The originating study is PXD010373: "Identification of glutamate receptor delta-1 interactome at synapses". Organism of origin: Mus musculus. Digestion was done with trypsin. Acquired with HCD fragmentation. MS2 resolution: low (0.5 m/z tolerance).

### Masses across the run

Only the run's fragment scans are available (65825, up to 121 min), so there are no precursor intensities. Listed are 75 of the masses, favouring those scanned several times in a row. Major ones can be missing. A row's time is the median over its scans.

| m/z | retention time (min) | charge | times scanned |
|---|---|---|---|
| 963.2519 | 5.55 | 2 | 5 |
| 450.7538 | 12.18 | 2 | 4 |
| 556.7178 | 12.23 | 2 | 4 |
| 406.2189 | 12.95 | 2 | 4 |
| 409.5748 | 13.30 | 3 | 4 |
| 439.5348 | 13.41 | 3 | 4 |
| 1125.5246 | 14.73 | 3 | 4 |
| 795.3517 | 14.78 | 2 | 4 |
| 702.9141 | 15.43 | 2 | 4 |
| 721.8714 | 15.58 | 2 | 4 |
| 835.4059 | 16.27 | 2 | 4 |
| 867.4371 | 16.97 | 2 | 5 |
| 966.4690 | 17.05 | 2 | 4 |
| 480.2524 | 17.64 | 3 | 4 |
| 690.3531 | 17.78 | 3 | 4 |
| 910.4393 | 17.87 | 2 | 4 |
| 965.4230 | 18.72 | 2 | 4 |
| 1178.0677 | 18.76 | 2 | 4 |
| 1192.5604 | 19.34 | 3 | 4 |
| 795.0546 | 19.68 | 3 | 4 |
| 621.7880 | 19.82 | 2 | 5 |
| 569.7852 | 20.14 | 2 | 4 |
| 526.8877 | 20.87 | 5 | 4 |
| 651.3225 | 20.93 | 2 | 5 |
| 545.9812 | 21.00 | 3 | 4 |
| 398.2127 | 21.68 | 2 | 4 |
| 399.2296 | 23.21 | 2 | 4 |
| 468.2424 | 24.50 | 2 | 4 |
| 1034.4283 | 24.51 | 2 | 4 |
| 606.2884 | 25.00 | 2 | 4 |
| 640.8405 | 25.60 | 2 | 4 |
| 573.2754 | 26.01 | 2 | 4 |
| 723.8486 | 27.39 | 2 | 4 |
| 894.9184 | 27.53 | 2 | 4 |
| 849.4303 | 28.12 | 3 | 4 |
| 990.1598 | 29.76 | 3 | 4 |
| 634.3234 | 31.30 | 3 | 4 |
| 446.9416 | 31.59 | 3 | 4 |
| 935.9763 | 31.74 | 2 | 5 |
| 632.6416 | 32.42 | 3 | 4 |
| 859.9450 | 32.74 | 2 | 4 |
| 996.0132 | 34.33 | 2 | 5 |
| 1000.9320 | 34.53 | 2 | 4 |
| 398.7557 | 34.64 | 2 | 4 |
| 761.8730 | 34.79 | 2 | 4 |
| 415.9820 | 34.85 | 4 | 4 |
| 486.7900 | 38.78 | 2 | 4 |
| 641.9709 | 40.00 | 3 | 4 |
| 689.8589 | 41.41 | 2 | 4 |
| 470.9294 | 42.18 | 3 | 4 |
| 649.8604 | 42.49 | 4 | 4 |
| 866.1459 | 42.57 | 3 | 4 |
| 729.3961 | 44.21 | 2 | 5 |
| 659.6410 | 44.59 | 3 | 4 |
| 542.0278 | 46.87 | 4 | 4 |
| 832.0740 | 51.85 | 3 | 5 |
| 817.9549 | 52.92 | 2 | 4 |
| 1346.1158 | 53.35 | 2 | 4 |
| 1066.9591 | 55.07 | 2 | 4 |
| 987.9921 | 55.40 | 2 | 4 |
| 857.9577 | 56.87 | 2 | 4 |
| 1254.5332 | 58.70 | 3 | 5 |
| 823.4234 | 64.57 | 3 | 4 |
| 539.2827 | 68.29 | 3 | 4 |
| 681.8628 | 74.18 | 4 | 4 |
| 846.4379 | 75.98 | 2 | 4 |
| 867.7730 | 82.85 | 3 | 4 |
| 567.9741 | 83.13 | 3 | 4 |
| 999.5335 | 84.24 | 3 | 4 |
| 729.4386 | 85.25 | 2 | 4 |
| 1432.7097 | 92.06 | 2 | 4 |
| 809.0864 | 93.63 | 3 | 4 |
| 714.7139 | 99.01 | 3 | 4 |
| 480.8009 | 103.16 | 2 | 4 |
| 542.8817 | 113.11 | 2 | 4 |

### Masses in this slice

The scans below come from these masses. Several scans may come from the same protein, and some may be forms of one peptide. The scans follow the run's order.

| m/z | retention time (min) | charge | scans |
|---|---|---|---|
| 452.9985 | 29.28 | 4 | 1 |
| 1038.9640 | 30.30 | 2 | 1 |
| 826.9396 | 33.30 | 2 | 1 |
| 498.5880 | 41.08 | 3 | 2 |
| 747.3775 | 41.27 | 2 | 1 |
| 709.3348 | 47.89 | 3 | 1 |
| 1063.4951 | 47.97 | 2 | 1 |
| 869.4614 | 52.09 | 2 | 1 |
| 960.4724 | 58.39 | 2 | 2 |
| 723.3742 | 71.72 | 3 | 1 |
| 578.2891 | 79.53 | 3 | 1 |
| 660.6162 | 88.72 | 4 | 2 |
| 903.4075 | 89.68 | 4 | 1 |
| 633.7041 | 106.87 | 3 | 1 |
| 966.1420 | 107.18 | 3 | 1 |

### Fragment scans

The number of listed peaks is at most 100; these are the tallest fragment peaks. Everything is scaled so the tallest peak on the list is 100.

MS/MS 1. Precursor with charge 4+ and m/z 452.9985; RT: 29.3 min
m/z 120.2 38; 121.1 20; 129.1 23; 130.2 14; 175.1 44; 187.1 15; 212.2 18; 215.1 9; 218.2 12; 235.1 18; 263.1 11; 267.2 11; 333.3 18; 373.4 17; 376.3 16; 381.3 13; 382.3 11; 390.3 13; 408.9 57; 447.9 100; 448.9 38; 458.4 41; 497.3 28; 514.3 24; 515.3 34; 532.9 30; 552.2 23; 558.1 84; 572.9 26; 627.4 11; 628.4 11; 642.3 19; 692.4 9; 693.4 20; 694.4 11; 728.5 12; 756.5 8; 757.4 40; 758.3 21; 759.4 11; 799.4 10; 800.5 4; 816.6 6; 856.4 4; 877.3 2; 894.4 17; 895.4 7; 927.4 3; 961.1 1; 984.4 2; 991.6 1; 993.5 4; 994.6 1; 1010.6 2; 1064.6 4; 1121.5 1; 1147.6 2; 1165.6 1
Peptide candidates:
  HERIENDVATILSRR, 99%
Annotation: 175.1 [y1]; 212.2 [b3^2+]; 267.2 [b2]; 333.3 [b5^2+]; 373.4 [y6^2+]; 390.3 [b6^2+]; 408.9 [y7^2+]; 447.9 [b7^2+]; 458.4 [y8^2+]; 497.3 [b8^2+]; 514.3 [y4-NH3]; 515.3 [y13^3+]; 532.9 [b9^2+]; 558.1 [y14^3+]; 572.9 [y10^2+]; 627.4 [y5-NH3]; 728.5 [y6-NH3]; 799.4 [y7-NH3]; 800.5 [y7-NH3 iso1]; 816.6 [y7]; 877.3 [b7-NH3]; 894.4 [b7]; 895.4 [b7 iso1]; 993.5 [b8]; 994.6 [b8 iso1]; 1064.6 [b9]; 1165.6 [b10]

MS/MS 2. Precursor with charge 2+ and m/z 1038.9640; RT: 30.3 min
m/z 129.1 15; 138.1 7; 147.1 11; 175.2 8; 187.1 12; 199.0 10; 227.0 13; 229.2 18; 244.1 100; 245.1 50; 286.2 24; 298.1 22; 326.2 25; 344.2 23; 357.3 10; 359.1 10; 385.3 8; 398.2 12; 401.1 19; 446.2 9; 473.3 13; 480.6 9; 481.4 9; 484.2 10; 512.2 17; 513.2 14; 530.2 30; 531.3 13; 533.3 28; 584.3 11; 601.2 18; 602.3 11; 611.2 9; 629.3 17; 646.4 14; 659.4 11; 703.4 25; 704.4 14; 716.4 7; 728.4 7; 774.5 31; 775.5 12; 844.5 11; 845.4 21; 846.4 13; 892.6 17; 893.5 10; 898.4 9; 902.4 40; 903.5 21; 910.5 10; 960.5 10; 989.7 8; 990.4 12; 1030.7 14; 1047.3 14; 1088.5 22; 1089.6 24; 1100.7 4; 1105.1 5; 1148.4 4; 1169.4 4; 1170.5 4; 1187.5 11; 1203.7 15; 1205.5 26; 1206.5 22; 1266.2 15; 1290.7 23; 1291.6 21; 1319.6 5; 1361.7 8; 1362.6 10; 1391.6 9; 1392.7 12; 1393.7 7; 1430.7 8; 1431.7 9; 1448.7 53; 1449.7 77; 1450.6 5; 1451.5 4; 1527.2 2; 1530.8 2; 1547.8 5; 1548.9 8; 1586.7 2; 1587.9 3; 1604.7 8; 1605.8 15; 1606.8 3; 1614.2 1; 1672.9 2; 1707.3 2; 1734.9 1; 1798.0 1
Peptide candidates:
  EDVEGVGTSDGEGAAGLSSDPK, 99%
Annotation: 129.1 [y1-H2O]; 147.1 [y1]; 227.0 [b2-H2O]; 244.1 [y2]; 326.2 [b3-H2O]; 344.2 [b3]; 359.1 [y3]; 446.2 [y4]; 473.3 [b4]; 512.2 [b5-H2O]; 530.2 [b5]; 531.3 [b5 iso1]; 533.3 [y5]; 601.2 [a6]; 611.2 [b6-H2O]; 629.3 [b6]; 646.4 [y6]; 703.4 [y7]; 704.4 [y7 iso1]; 774.5 [y8]; 775.5 [y8 iso1]; 845.4 [y9]; 902.4 [y10]; 903.5 [y10 iso1]; 1088.5 [y12]; 1203.7 [y13]; 1290.7 [y14]; 1291.6 [y14 iso1]; 1391.6 [y15]; 1430.7 [y16-H2O]; 1431.7 [b16 or y16-NH3]; 1448.7 [y16]; 1530.8 [y17-NH3]; 1547.8 [y17]; 1586.7 [y18-H2O]; 1604.7 [y18]

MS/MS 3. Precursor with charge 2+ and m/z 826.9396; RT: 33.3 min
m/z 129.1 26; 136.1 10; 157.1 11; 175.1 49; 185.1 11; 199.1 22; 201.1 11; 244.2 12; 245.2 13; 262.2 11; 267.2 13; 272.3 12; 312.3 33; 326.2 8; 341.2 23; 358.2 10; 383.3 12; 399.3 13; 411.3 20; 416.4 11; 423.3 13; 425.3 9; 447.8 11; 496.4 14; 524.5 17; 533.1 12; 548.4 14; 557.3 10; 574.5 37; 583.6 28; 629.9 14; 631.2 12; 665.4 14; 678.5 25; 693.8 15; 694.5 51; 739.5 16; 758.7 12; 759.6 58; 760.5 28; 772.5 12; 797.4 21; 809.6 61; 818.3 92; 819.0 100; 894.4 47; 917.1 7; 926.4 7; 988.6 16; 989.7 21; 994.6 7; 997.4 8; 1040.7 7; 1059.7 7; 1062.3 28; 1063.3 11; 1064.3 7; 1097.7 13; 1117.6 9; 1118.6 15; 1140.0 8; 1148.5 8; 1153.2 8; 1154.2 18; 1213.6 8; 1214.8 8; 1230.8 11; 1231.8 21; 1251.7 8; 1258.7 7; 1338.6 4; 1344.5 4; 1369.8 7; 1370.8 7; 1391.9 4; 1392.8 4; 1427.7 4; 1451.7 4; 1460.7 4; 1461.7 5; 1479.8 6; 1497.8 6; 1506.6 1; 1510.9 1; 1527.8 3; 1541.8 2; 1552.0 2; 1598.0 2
Compared with scan 1, the neutral mass is about 156.10 Da lighter. The peaks in common include scan 1's b2, b7, b7^2+, b9^2+ and y1.
Peptide candidates:
  HERIENDVATILSR, 99%
Annotation: 157.1 [y1-H2O]; 175.1 [y1]; 244.2 [y2-H2O]; 245.2 [y2-NH3]; 262.2 [y2]; 267.2 [b2]; 358.2 [y3-NH3]; 423.3 [b3]; 447.8 [b7^2+]; 533.1 [b9^2+]; 574.5 [b10-H2O^2+]; 665.4 [b5]; 758.7 [y13^2+]; 759.6 [y7]; 760.5 [y7 iso1]; 818.3 [p-H2O^2+]; 894.4 [b7]; 988.6 [y9]; 1117.6 [y10]; 1148.5 [b10-NH3]; 1213.6 [y11-NH3]; 1230.8 [y11]; 1369.8 [y12-NH3]; 1370.8 [y12-NH3 iso1]; 1391.9 [b12]; 1460.7 [b13-H2O]; 1461.7 [b13-NH3]; 1497.8 [y13-H2O]

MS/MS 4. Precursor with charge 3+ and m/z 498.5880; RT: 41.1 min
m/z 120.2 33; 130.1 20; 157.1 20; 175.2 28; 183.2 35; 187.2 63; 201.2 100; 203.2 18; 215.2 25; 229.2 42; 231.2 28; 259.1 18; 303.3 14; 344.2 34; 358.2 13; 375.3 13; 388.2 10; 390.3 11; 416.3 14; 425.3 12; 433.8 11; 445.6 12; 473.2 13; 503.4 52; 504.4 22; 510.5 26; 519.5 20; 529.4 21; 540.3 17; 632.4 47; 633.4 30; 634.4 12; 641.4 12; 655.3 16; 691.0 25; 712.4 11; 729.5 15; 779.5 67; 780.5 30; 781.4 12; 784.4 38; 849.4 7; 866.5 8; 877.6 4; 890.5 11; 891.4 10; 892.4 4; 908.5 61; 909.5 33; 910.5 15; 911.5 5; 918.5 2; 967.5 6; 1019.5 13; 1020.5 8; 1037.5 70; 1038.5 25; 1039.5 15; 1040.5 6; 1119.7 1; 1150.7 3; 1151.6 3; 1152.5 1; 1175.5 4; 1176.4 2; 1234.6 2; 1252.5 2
Peptide candidates:
  LDDIEEFESIRK, 99%
Annotation: 120.2 [immonium F]; 130.1 [y1-NH3]; 201.2 [a2]; 229.2 [b2]; 303.3 [y2]; 344.2 [b3]; 358.2 [b6^2+]; 390.3 [y6^2+]; 416.3 [y3]; 503.4 [y4]; 504.4 [y4 iso1]; 510.5 [y8-H2O^2+]; 519.5 [y8^2+]; 632.4 [y5]; 691.0 [y11^2+]; 779.5 [y6]; 780.5 [y6 iso1]; 890.5 [y7-H2O]; 908.5 [y7]; 909.5 [y7 iso1]; 1019.5 [y8-H2O]; 1020.5 [y8-H2O iso1]; 1037.5 [y8]; 1038.5 [y8 iso1]; 1150.7 [y9]; 1151.6 [y9 iso1]

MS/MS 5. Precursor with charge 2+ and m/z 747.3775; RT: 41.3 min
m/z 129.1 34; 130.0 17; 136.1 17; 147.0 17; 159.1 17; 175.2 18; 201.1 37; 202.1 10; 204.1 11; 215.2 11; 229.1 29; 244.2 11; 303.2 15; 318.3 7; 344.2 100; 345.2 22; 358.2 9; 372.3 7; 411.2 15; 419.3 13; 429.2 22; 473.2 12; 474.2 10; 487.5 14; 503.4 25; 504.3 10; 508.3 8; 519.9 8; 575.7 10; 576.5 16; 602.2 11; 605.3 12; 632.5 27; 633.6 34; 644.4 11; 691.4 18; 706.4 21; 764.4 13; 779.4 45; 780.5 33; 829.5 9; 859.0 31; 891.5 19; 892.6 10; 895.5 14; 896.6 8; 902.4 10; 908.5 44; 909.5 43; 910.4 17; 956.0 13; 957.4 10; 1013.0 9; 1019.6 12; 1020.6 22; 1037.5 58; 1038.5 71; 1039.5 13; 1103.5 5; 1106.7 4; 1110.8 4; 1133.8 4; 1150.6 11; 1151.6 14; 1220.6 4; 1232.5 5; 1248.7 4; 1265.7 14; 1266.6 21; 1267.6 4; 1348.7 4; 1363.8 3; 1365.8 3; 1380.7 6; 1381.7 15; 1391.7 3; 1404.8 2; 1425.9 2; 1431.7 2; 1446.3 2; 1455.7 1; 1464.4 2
Same neutral mass as scan 4, at another charge and at about the same time. The peaks in common include that scan's b3, y2, y4, y5, y6, y7, y8 and y9.
Peptide candidates:
  LDDIEEFESIRK, 99%
Annotation: 129.1 [y1-H2O]; 147.0 [y1]; 201.1 [a2]; 229.1 [b2]; 303.2 [y2]; 344.2 [b3]; 429.2 [a4]; 503.4 [y4]; 504.3 [y4 iso1]; 632.5 [y5]; 633.6 [y10^2+]; 779.4 [y6]; 891.5 [y7-NH3]; 892.6 [y7-NH3 iso1]; 908.5 [y7]; 1037.5 [y8]; 1150.6 [y9]; 1248.7 [y10-NH3]; 1265.7 [y10]; 1363.8 [y11-NH3]; 1380.7 [y11]

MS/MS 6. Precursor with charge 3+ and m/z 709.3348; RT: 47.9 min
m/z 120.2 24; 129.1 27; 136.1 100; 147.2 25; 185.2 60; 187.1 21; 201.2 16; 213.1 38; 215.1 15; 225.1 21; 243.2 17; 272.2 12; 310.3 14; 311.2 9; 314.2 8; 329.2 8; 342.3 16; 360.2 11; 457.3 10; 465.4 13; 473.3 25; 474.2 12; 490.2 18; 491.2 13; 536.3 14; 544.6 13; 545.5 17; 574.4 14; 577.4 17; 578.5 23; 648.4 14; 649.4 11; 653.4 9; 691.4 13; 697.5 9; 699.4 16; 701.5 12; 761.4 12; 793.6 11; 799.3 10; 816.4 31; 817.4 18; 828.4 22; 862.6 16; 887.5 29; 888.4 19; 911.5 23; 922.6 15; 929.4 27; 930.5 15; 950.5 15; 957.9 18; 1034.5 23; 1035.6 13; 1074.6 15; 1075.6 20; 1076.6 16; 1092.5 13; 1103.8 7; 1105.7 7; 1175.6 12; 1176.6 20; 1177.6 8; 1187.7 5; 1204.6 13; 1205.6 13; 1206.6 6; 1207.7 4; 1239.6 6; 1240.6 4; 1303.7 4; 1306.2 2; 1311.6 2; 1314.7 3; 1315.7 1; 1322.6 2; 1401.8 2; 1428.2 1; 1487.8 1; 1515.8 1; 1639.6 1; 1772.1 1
Peptide candidates:
  LVDHAYETYFANQTYYK, 99%
Annotation: 120.2 [immonium F]; 129.1 [y1-H2O]; 136.1 [immonium Y]; 147.2 [y1]; 185.2 [a2]; 213.1 [b2]; 310.3 [y2]; 465.4 [b8^2+]; 473.3 [y3]; 536.3 [b5]; 574.4 [y4]; 699.4 [b6]; 799.3 [y6-NH3]; 816.4 [y6]; 817.4 [y6 iso1]; 828.4 [b7]; 887.5 [y7]; 888.4 [y7 iso1]; 911.5 [b8-H2O]; 929.4 [b8]; 930.5 [b8 iso1]; 1034.5 [y8]; 1035.6 [y8 iso1]; 1092.5 [b9]; 1239.6 [b10]; 1240.6 [b10 iso1]

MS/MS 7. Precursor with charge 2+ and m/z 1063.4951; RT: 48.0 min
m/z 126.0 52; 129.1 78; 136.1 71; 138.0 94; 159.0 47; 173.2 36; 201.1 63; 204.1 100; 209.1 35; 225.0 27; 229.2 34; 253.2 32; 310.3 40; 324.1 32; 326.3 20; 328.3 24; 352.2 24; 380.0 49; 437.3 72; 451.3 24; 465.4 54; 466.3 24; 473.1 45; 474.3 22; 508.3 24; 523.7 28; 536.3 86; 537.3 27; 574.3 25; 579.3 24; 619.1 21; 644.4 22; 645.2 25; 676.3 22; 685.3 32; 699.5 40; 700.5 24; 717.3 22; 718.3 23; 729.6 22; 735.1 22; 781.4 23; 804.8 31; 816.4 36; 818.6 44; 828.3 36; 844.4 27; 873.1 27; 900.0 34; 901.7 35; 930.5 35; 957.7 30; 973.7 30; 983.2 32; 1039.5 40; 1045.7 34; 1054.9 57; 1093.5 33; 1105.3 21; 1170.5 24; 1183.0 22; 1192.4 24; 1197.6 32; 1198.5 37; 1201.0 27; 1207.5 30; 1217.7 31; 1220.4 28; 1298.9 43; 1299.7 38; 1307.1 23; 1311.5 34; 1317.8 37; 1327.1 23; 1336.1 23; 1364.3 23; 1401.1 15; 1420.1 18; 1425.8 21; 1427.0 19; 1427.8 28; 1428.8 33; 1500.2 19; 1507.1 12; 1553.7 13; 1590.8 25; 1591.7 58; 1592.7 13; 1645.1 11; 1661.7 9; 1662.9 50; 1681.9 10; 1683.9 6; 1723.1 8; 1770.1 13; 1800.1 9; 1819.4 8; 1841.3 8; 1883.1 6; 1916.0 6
The same neutral mass as scan 6, in a different charge state and at about the same time. The peaks in common include scan 6's b5, b6, b7, y2, y3, y4 and y6.
Peptide candidates:
  LVDHAYETYFANQTYYK, 99%
Annotation: 129.1 [y1-H2O]; 136.1 [immonium Y]; 310.3 [y2]; 328.3 [b3]; 465.4 [b4]; 473.1 [y3]; 508.3 [a5]; 536.3 [b5]; 537.3 [b5 iso1]; 574.3 [y4]; 699.5 [b6]; 700.5 [b6 iso1]; 816.4 [y6]; 828.3 [b7]; 900.0 [y14^2+]; 957.7 [y15^2+]; 1054.9 [p-H2O^2+]; 1197.6 [y9]; 1298.9 [y10]; 1299.7 [y10 iso1]; 1427.8 [y11]; 1590.8 [y12]; 1661.7 [y13]

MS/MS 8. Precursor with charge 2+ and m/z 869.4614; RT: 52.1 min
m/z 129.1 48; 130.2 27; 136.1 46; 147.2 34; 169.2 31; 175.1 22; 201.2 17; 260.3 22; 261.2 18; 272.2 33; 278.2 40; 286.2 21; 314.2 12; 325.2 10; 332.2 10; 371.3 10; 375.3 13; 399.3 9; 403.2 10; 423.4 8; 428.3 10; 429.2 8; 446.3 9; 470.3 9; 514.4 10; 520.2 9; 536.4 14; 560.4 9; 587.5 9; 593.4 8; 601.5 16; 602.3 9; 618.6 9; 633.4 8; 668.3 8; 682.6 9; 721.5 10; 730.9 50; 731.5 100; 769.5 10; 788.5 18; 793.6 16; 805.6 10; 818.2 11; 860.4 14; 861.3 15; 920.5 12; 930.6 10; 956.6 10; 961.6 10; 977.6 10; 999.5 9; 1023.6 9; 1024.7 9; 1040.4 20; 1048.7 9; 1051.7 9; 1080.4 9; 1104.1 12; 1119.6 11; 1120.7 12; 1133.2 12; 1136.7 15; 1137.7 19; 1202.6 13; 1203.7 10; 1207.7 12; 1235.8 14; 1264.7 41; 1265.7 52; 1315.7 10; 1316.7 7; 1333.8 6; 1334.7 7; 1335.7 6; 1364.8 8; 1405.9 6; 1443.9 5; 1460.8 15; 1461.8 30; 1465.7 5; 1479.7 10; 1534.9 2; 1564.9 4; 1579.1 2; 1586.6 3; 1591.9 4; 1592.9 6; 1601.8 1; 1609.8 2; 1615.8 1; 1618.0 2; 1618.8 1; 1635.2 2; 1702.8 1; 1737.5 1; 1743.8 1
Peptide candidates:
  YNPVGASELRDLYLK, 99%
Annotation: 129.1 [y1-H2O]; 147.2 [y1]; 260.3 [y2]; 278.2 [b2]; 375.3 [b3]; 423.4 [y3]; 446.3 [a4]; 514.4 [b5-NH3]; 536.4 [y4]; 602.3 [b6]; 682.6 [y12^2+]; 730.9 [y13^2+]; 860.4 [p-H2O^2+]; 920.5 [y7]; 1119.6 [y9-NH3]; 1136.7 [y9]; 1202.6 [b11]; 1203.7 [b11 iso1]; 1207.7 [y10]; 1264.7 [y11]; 1315.7 [b12]; 1316.7 [b12 iso1]; 1443.9 [y13-NH3]; 1460.8 [y13]; 1461.8 [b13-NH3]; 1591.9 [b14]

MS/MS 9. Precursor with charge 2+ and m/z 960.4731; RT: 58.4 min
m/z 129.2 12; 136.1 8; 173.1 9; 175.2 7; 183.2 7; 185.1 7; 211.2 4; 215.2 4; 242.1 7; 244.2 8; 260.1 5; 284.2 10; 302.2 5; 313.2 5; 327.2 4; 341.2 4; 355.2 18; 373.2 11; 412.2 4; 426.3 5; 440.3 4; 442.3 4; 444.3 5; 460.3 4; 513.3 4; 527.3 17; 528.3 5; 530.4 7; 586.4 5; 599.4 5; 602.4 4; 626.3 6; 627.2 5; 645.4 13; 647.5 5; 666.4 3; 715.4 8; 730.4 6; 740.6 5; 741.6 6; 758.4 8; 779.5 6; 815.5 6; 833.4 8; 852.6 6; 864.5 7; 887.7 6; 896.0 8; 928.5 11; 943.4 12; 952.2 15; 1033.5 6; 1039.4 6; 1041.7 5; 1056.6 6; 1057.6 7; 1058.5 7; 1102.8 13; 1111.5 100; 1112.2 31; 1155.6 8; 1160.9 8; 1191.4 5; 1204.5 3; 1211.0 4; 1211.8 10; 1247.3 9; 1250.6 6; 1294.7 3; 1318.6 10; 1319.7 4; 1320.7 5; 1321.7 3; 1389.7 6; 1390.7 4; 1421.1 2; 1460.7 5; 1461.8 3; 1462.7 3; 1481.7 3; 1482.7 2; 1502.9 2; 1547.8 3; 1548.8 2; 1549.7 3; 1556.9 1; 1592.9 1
Peptide candidates:
  TASLSAAYVQGGVEFYEK, 99%
Annotation: 129.2 [y1-H2O]; 136.1 [immonium Y]; 173.1 [b2]; 242.1 [b3-H2O]; 260.1 [b3]; 355.2 [b4-H2O]; 373.2 [b4]; 442.3 [b5-H2O]; 460.3 [b5]; 513.3 [b6-H2O]; 586.4 [y4]; 602.4 [b7]; 715.4 [y5]; 864.5 [b9]; 928.5 [y8]; 1039.4 [y9-NH3]; 1056.6 [y9]; 1155.6 [y10]; 1318.6 [y11]; 1319.7 [y11 iso1]; 1389.7 [y12]; 1390.7 [y12 iso1]; 1460.7 [y13]; 1461.8 [y13 iso1]; 1481.7 [b15]; 1482.7 [b15 iso1]; 1547.8 [y14]; 1548.8 [y14 iso1]

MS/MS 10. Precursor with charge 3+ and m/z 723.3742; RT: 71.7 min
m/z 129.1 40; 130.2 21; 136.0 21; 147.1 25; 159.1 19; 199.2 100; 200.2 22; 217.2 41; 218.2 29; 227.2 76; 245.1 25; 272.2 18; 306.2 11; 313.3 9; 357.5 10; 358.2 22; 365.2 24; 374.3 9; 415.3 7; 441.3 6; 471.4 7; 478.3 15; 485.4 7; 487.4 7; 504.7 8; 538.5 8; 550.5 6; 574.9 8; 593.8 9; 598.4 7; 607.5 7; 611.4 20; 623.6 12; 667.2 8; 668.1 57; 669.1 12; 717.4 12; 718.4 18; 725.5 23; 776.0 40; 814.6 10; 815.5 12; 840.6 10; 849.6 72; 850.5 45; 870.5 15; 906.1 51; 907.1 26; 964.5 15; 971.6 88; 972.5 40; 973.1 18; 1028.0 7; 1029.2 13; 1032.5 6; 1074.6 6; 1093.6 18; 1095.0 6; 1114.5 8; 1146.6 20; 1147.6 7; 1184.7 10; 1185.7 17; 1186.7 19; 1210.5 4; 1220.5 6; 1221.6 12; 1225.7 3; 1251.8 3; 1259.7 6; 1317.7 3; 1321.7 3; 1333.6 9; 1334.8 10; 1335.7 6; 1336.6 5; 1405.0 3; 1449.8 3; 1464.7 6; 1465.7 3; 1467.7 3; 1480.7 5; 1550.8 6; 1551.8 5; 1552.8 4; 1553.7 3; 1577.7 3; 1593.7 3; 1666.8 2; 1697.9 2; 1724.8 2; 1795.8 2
Peptide candidates:
  IIMLFTDGGEERAQEIFAK, 99%
Annotation: 129.1 [y1-H2O]; 147.1 [y1]; 199.2 [a2]; 218.2 [y2]; 227.2 [b2]; 358.2 [b3]; 365.2 [y3]; 471.4 [b4]; 478.3 [y4]; 668.1 [y12^2+]; 718.4 [y6-NH3]; 725.5 [y13^2+]; 776.0 [y14^2+]; 840.6 [y15-H2O^2+]; 849.6 [y15^2+]; 906.1 [y16^2+]; 971.6 [y17^2+]; 1028.0 [y18^2+]; 1074.6 [y9-NH3]; 1220.5 [y10]; 1259.7 [y11-H2O]; 1317.7 [y12-NH3]; 1334.8 [y12]; 1335.7 [y12 iso1]; 1449.8 [y13]; 1550.8 [y14]; 1551.8 [y14 iso1]; 1697.9 [y15]

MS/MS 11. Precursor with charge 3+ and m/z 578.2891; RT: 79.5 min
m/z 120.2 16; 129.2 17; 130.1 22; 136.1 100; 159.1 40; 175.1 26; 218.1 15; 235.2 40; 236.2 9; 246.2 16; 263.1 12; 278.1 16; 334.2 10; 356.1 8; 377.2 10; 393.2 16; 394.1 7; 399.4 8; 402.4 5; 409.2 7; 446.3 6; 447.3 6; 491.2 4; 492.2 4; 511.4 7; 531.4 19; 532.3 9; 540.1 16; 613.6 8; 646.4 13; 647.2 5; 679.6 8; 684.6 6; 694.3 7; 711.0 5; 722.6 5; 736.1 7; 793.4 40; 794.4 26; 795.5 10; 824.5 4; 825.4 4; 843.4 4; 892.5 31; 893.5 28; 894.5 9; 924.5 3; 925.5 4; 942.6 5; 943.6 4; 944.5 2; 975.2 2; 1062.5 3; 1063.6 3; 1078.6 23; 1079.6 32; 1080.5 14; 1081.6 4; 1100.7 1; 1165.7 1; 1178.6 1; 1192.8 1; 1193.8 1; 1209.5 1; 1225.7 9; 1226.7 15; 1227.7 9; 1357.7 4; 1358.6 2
Peptide candidates:
  VYNMFWVFDEVKR, 99%
Annotation: 120.2 [immonium F]; 136.1 [immonium Y]; 159.1 [immonium W]; 175.1 [y1]; 235.2 [a2]; 263.1 [b2]; 377.2 [b3]; 402.4 [y3]; 531.4 [y4]; 532.3 [y4 iso1]; 540.1 [y8^2+]; 613.6 [y9^2+]; 646.4 [y5]; 647.2 [y5 iso1]; 736.1 [y11^2+]; 793.4 [y6]; 794.4 [y6 iso1]; 892.5 [y7]; 1078.6 [y8]; 1225.7 [y9]

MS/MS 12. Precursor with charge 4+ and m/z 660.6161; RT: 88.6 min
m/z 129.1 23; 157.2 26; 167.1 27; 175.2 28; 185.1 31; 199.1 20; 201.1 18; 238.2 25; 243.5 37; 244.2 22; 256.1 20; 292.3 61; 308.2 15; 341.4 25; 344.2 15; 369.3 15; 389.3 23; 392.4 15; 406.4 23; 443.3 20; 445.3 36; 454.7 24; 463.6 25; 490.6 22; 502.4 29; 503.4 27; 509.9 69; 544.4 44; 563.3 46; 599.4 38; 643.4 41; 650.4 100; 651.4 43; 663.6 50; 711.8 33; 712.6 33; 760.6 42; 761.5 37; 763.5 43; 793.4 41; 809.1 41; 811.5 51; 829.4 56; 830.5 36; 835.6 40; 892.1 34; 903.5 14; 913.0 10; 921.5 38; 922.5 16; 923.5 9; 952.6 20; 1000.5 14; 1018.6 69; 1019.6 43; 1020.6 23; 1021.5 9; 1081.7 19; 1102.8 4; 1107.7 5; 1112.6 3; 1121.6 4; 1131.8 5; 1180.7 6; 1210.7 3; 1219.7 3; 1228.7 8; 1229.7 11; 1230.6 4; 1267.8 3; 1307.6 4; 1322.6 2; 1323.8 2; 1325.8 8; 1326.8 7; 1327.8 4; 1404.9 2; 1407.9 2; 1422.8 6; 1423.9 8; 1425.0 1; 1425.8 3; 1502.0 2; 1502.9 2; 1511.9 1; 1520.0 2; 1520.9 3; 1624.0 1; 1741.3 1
Peptide candidates:
  TPVFVSPTPPPPPPPLPSALSTSSLR, 99%
Annotation: 157.2 [y1-H2O]; 175.2 [y1]; 199.1 [b2]; 445.3 [b4]; 509.9 [y10^2+]; 544.4 [b5]; 563.3 [y5]; 650.4 [y6]; 651.4 [y6 iso1]; 663.6 [y13^2+]; 711.8 [y14^2+]; 760.6 [y15^2+]; 763.5 [y7]; 809.1 [y16^2+]; 811.5 [b16^2+ or b8-H2O]; 829.4 [b8]; 830.5 [b8 iso1]; 903.5 [b18^2+ or y9-H2O]; 921.5 [y9]; 922.5 [y9 iso1]; 1000.5 [y10-H2O]; 1018.6 [y10]; 1019.6 [y10 iso1]; 1102.8 [b11-H2O]; 1131.8 [y11]; 1210.7 [y12-H2O]; 1228.7 [y12]; 1325.8 [y13]; 1326.8 [y13 iso1]; 1422.8 [y14]; 1502.9 [y15-NH3]

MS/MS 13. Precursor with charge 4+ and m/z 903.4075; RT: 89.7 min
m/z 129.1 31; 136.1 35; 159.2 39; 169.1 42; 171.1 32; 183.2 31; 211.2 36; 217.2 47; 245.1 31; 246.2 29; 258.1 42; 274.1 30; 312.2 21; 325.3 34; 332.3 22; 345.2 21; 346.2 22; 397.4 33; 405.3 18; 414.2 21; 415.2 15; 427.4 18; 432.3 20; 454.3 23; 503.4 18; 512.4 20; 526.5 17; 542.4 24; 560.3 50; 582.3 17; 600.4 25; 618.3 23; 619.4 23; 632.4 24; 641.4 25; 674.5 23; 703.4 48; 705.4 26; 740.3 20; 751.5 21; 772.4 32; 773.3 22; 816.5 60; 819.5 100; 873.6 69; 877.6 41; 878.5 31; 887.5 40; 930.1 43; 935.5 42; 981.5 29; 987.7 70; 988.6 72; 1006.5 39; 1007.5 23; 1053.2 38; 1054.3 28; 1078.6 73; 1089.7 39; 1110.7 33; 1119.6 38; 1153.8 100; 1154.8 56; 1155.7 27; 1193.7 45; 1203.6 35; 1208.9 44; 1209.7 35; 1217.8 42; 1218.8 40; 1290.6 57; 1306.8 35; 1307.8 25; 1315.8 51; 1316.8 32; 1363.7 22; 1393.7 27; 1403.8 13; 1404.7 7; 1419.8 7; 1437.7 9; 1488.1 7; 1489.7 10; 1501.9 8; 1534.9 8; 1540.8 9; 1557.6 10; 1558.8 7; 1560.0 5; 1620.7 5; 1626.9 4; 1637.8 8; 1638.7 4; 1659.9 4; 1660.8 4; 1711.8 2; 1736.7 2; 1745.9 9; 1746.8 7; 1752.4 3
Peptide candidates:
  SSTSSWSEEPVQSNMDISTGHMILAYMEDHLK, 99%
Annotation: 129.1 [y1-H2O]; 136.1 [immonium Y]; 159.2 [immonium W]; 258.1 [b3-H2O]; 345.2 [b4-H2O]; 397.4 [y3]; 432.3 [b5-H2O]; 512.4 [y4]; 560.3 [y9^2+]; 618.3 [b6-H2O]; 641.4 [y5]; 705.4 [b7-H2O]; 772.4 [y6]; 873.6 [y15^2+]; 930.1 [y16^2+]; 935.5 [y7]; 981.5 [b9]; 987.7 [y17^2+]; 1006.5 [y8]; 1007.5 [y8 iso1]; 1053.2 [y18^2+]; 1078.6 [b10]; 1119.6 [y9]; 1153.8 [y20^2+]; 1217.8 [y21^2+]; 1315.8 [y23^2+]; 1363.7 [y11]; 1488.1 [y26^2+]; 1489.7 [b14-NH3]; 1540.8 [y13-NH3]; 1557.6 [y13]; 1558.8 [y13 iso1]; 1620.7 [b15-NH3]; 1637.8 [b15]; 1638.7 [b15 iso1]; 1745.9 [y15]; 1746.8 [y15 iso1]

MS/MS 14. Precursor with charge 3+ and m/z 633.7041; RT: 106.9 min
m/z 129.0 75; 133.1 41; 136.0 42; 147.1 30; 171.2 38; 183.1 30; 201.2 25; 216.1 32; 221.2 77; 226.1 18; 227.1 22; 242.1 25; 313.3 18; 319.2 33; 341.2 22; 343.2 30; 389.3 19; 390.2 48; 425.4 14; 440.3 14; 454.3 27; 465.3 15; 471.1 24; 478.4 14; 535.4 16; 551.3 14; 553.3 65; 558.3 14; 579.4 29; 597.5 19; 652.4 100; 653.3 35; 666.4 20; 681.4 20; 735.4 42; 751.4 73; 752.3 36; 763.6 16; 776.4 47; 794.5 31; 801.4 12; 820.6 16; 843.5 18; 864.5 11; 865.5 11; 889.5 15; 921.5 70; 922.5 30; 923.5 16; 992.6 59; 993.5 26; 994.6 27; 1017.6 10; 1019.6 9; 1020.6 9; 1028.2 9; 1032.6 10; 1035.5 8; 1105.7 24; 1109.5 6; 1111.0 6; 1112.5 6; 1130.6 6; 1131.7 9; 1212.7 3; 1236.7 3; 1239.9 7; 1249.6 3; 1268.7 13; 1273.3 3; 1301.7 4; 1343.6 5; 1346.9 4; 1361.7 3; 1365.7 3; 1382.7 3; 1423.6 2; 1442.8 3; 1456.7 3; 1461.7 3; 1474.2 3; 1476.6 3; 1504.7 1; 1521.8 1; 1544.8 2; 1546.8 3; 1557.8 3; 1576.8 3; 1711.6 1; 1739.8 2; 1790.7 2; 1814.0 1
Peptide candidates:
  GASPIGPTLLAGLVVYATAK, 99%
Annotation: 129.0 [b2]; 136.0 [immonium Y]; 147.1 [y1]; 201.2 [y2-NH3]; 216.1 [b3]; 242.1 [b6^2+]; 313.3 [b4]; 319.2 [y3]; 341.2 [b8^2+]; 390.2 [y4]; 454.3 [b10^2+]; 465.3 [b6-H2O]; 553.3 [y5]; 652.4 [y6]; 653.3 [y6 iso1]; 681.4 [b8]; 751.4 [y7]; 752.3 [y7 iso1]; 776.4 [b9-H2O]; 794.5 [b9]; 864.5 [y8]; 889.5 [b10-H2O]; 921.5 [y9]; 922.5 [y9 iso1]; 992.6 [y10]; 993.5 [y10 iso1]; 1017.6 [b12-H2O]; 1035.5 [b12]; 1105.7 [y11]; 1301.7 [y13-H2O]; 1346.9 [b15]; 1456.7 [y15-NH3]

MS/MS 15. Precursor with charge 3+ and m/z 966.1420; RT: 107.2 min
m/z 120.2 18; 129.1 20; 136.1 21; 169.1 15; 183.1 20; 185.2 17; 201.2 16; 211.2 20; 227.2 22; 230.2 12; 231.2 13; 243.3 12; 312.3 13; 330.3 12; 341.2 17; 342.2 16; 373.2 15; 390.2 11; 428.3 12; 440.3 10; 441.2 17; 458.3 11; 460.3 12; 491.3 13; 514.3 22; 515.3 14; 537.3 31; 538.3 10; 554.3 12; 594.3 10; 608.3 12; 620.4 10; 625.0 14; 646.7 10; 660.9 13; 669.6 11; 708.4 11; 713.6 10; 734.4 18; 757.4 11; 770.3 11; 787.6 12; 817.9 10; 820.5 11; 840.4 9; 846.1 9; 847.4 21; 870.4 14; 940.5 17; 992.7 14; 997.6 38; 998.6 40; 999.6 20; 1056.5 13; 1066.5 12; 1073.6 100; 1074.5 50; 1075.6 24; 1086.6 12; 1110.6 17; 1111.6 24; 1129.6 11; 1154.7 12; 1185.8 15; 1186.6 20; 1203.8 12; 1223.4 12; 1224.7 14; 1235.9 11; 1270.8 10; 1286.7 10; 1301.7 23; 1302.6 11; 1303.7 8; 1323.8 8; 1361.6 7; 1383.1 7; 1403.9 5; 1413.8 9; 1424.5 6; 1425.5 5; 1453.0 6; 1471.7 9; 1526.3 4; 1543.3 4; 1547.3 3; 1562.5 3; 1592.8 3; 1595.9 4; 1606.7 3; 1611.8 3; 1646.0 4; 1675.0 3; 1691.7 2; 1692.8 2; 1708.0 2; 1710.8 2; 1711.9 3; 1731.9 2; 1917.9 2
Peptide candidates:
  QTEVLGELSFFSSGIDIPEINEEQSK, 99%
Annotation: 120.2 [immonium F]; 129.1 [y1-H2O]; 230.2 [b2]; 341.2 [b3-H2O]; 440.3 [b4-H2O]; 441.2 [b4-NH3]; 458.3 [b4]; 491.3 [y4]; 537.3 [y9^2+]; 554.3 [b5-NH3]; 620.4 [y5]; 713.6 [b13^2+]; 734.4 [y6]; 757.4 [b7]; 847.4 [y7]; 870.4 [b8]; 940.5 [b9-NH3]; 1056.5 [y9-NH3]; 1073.6 [y9]; 1074.5 [y9 iso1]; 1086.6 [b10-H2O]; 1154.7 [y21-H2O^2+]; 1186.6 [y10]; 1203.8 [b22^2+]; 1301.7 [y11]; 1302.6 [y11 iso1]; 1471.7 [y13]; 1595.9 [b15]; 1646.0 [y15]; 1710.8 [b16]

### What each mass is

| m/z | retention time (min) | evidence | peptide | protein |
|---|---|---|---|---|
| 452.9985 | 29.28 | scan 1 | HERIENDVATILSRR | Wasf1 |
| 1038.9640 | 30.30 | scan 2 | EDVEGVGTSDGEGAAGLSSDPK | Cdc26 |
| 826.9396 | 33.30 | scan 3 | HERIENDVATILSR | Wasf1 |
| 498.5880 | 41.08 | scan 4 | LDDIEEFESIRK | Cdc26 |
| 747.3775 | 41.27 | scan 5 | LDDIEEFESIRK | Cdc26 |
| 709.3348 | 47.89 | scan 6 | LVDHAYETYFANQTYYK | Abcd2 |
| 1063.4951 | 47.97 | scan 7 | LVDHAYETYFANQTYYK | Abcd2 |
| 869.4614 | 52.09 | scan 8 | YNPVGASELRDLYLK | Ampd3 (or a close relative) |
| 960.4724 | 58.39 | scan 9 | TASLSAAYVQGGVEFYEK | Tmem177 |
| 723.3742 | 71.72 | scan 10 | IIMLFTDGGEERAQEIFAK | Cacna2d1 |
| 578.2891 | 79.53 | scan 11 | VYNMFWVFDEVKR | Abcd2 |
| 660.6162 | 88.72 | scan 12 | TPVFVSPTPPPPPPPLPSALSTSSLR | Wasf1 |
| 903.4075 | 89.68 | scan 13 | SSTSSWSEEPVQSNMDISTGHMILAYMEDHLK | Ptprn2 |
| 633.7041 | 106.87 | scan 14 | GASPIGPTLLAGLVVYATAK | Abcd2 |
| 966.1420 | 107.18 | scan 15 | QTEVLGELSFFSSGIDIPEINEEQSK | Trim36 |

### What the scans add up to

- Scans 1, 3 and 12: 3 peptides of Actin-binding protein WASF1 (Wasf1, Q8R5H6). These scans cover residues 316-341 and 524-538 of its 559 residues.
- Scans 2, 4 and 5: 2 peptides of Anaphase-promoting complex subunit CDC26 (Cdc26, Q99JP4). These scans cover residues 13-24 and 34-55 of its 85 residues.
- Scans 6, 7, 11 and 14: 3 peptides of ATP-binding cassette sub-family D member 2 (Abcd2, Q61285). These scans cover residues 179-195, 250-269 and 425-437 of its 741 residues.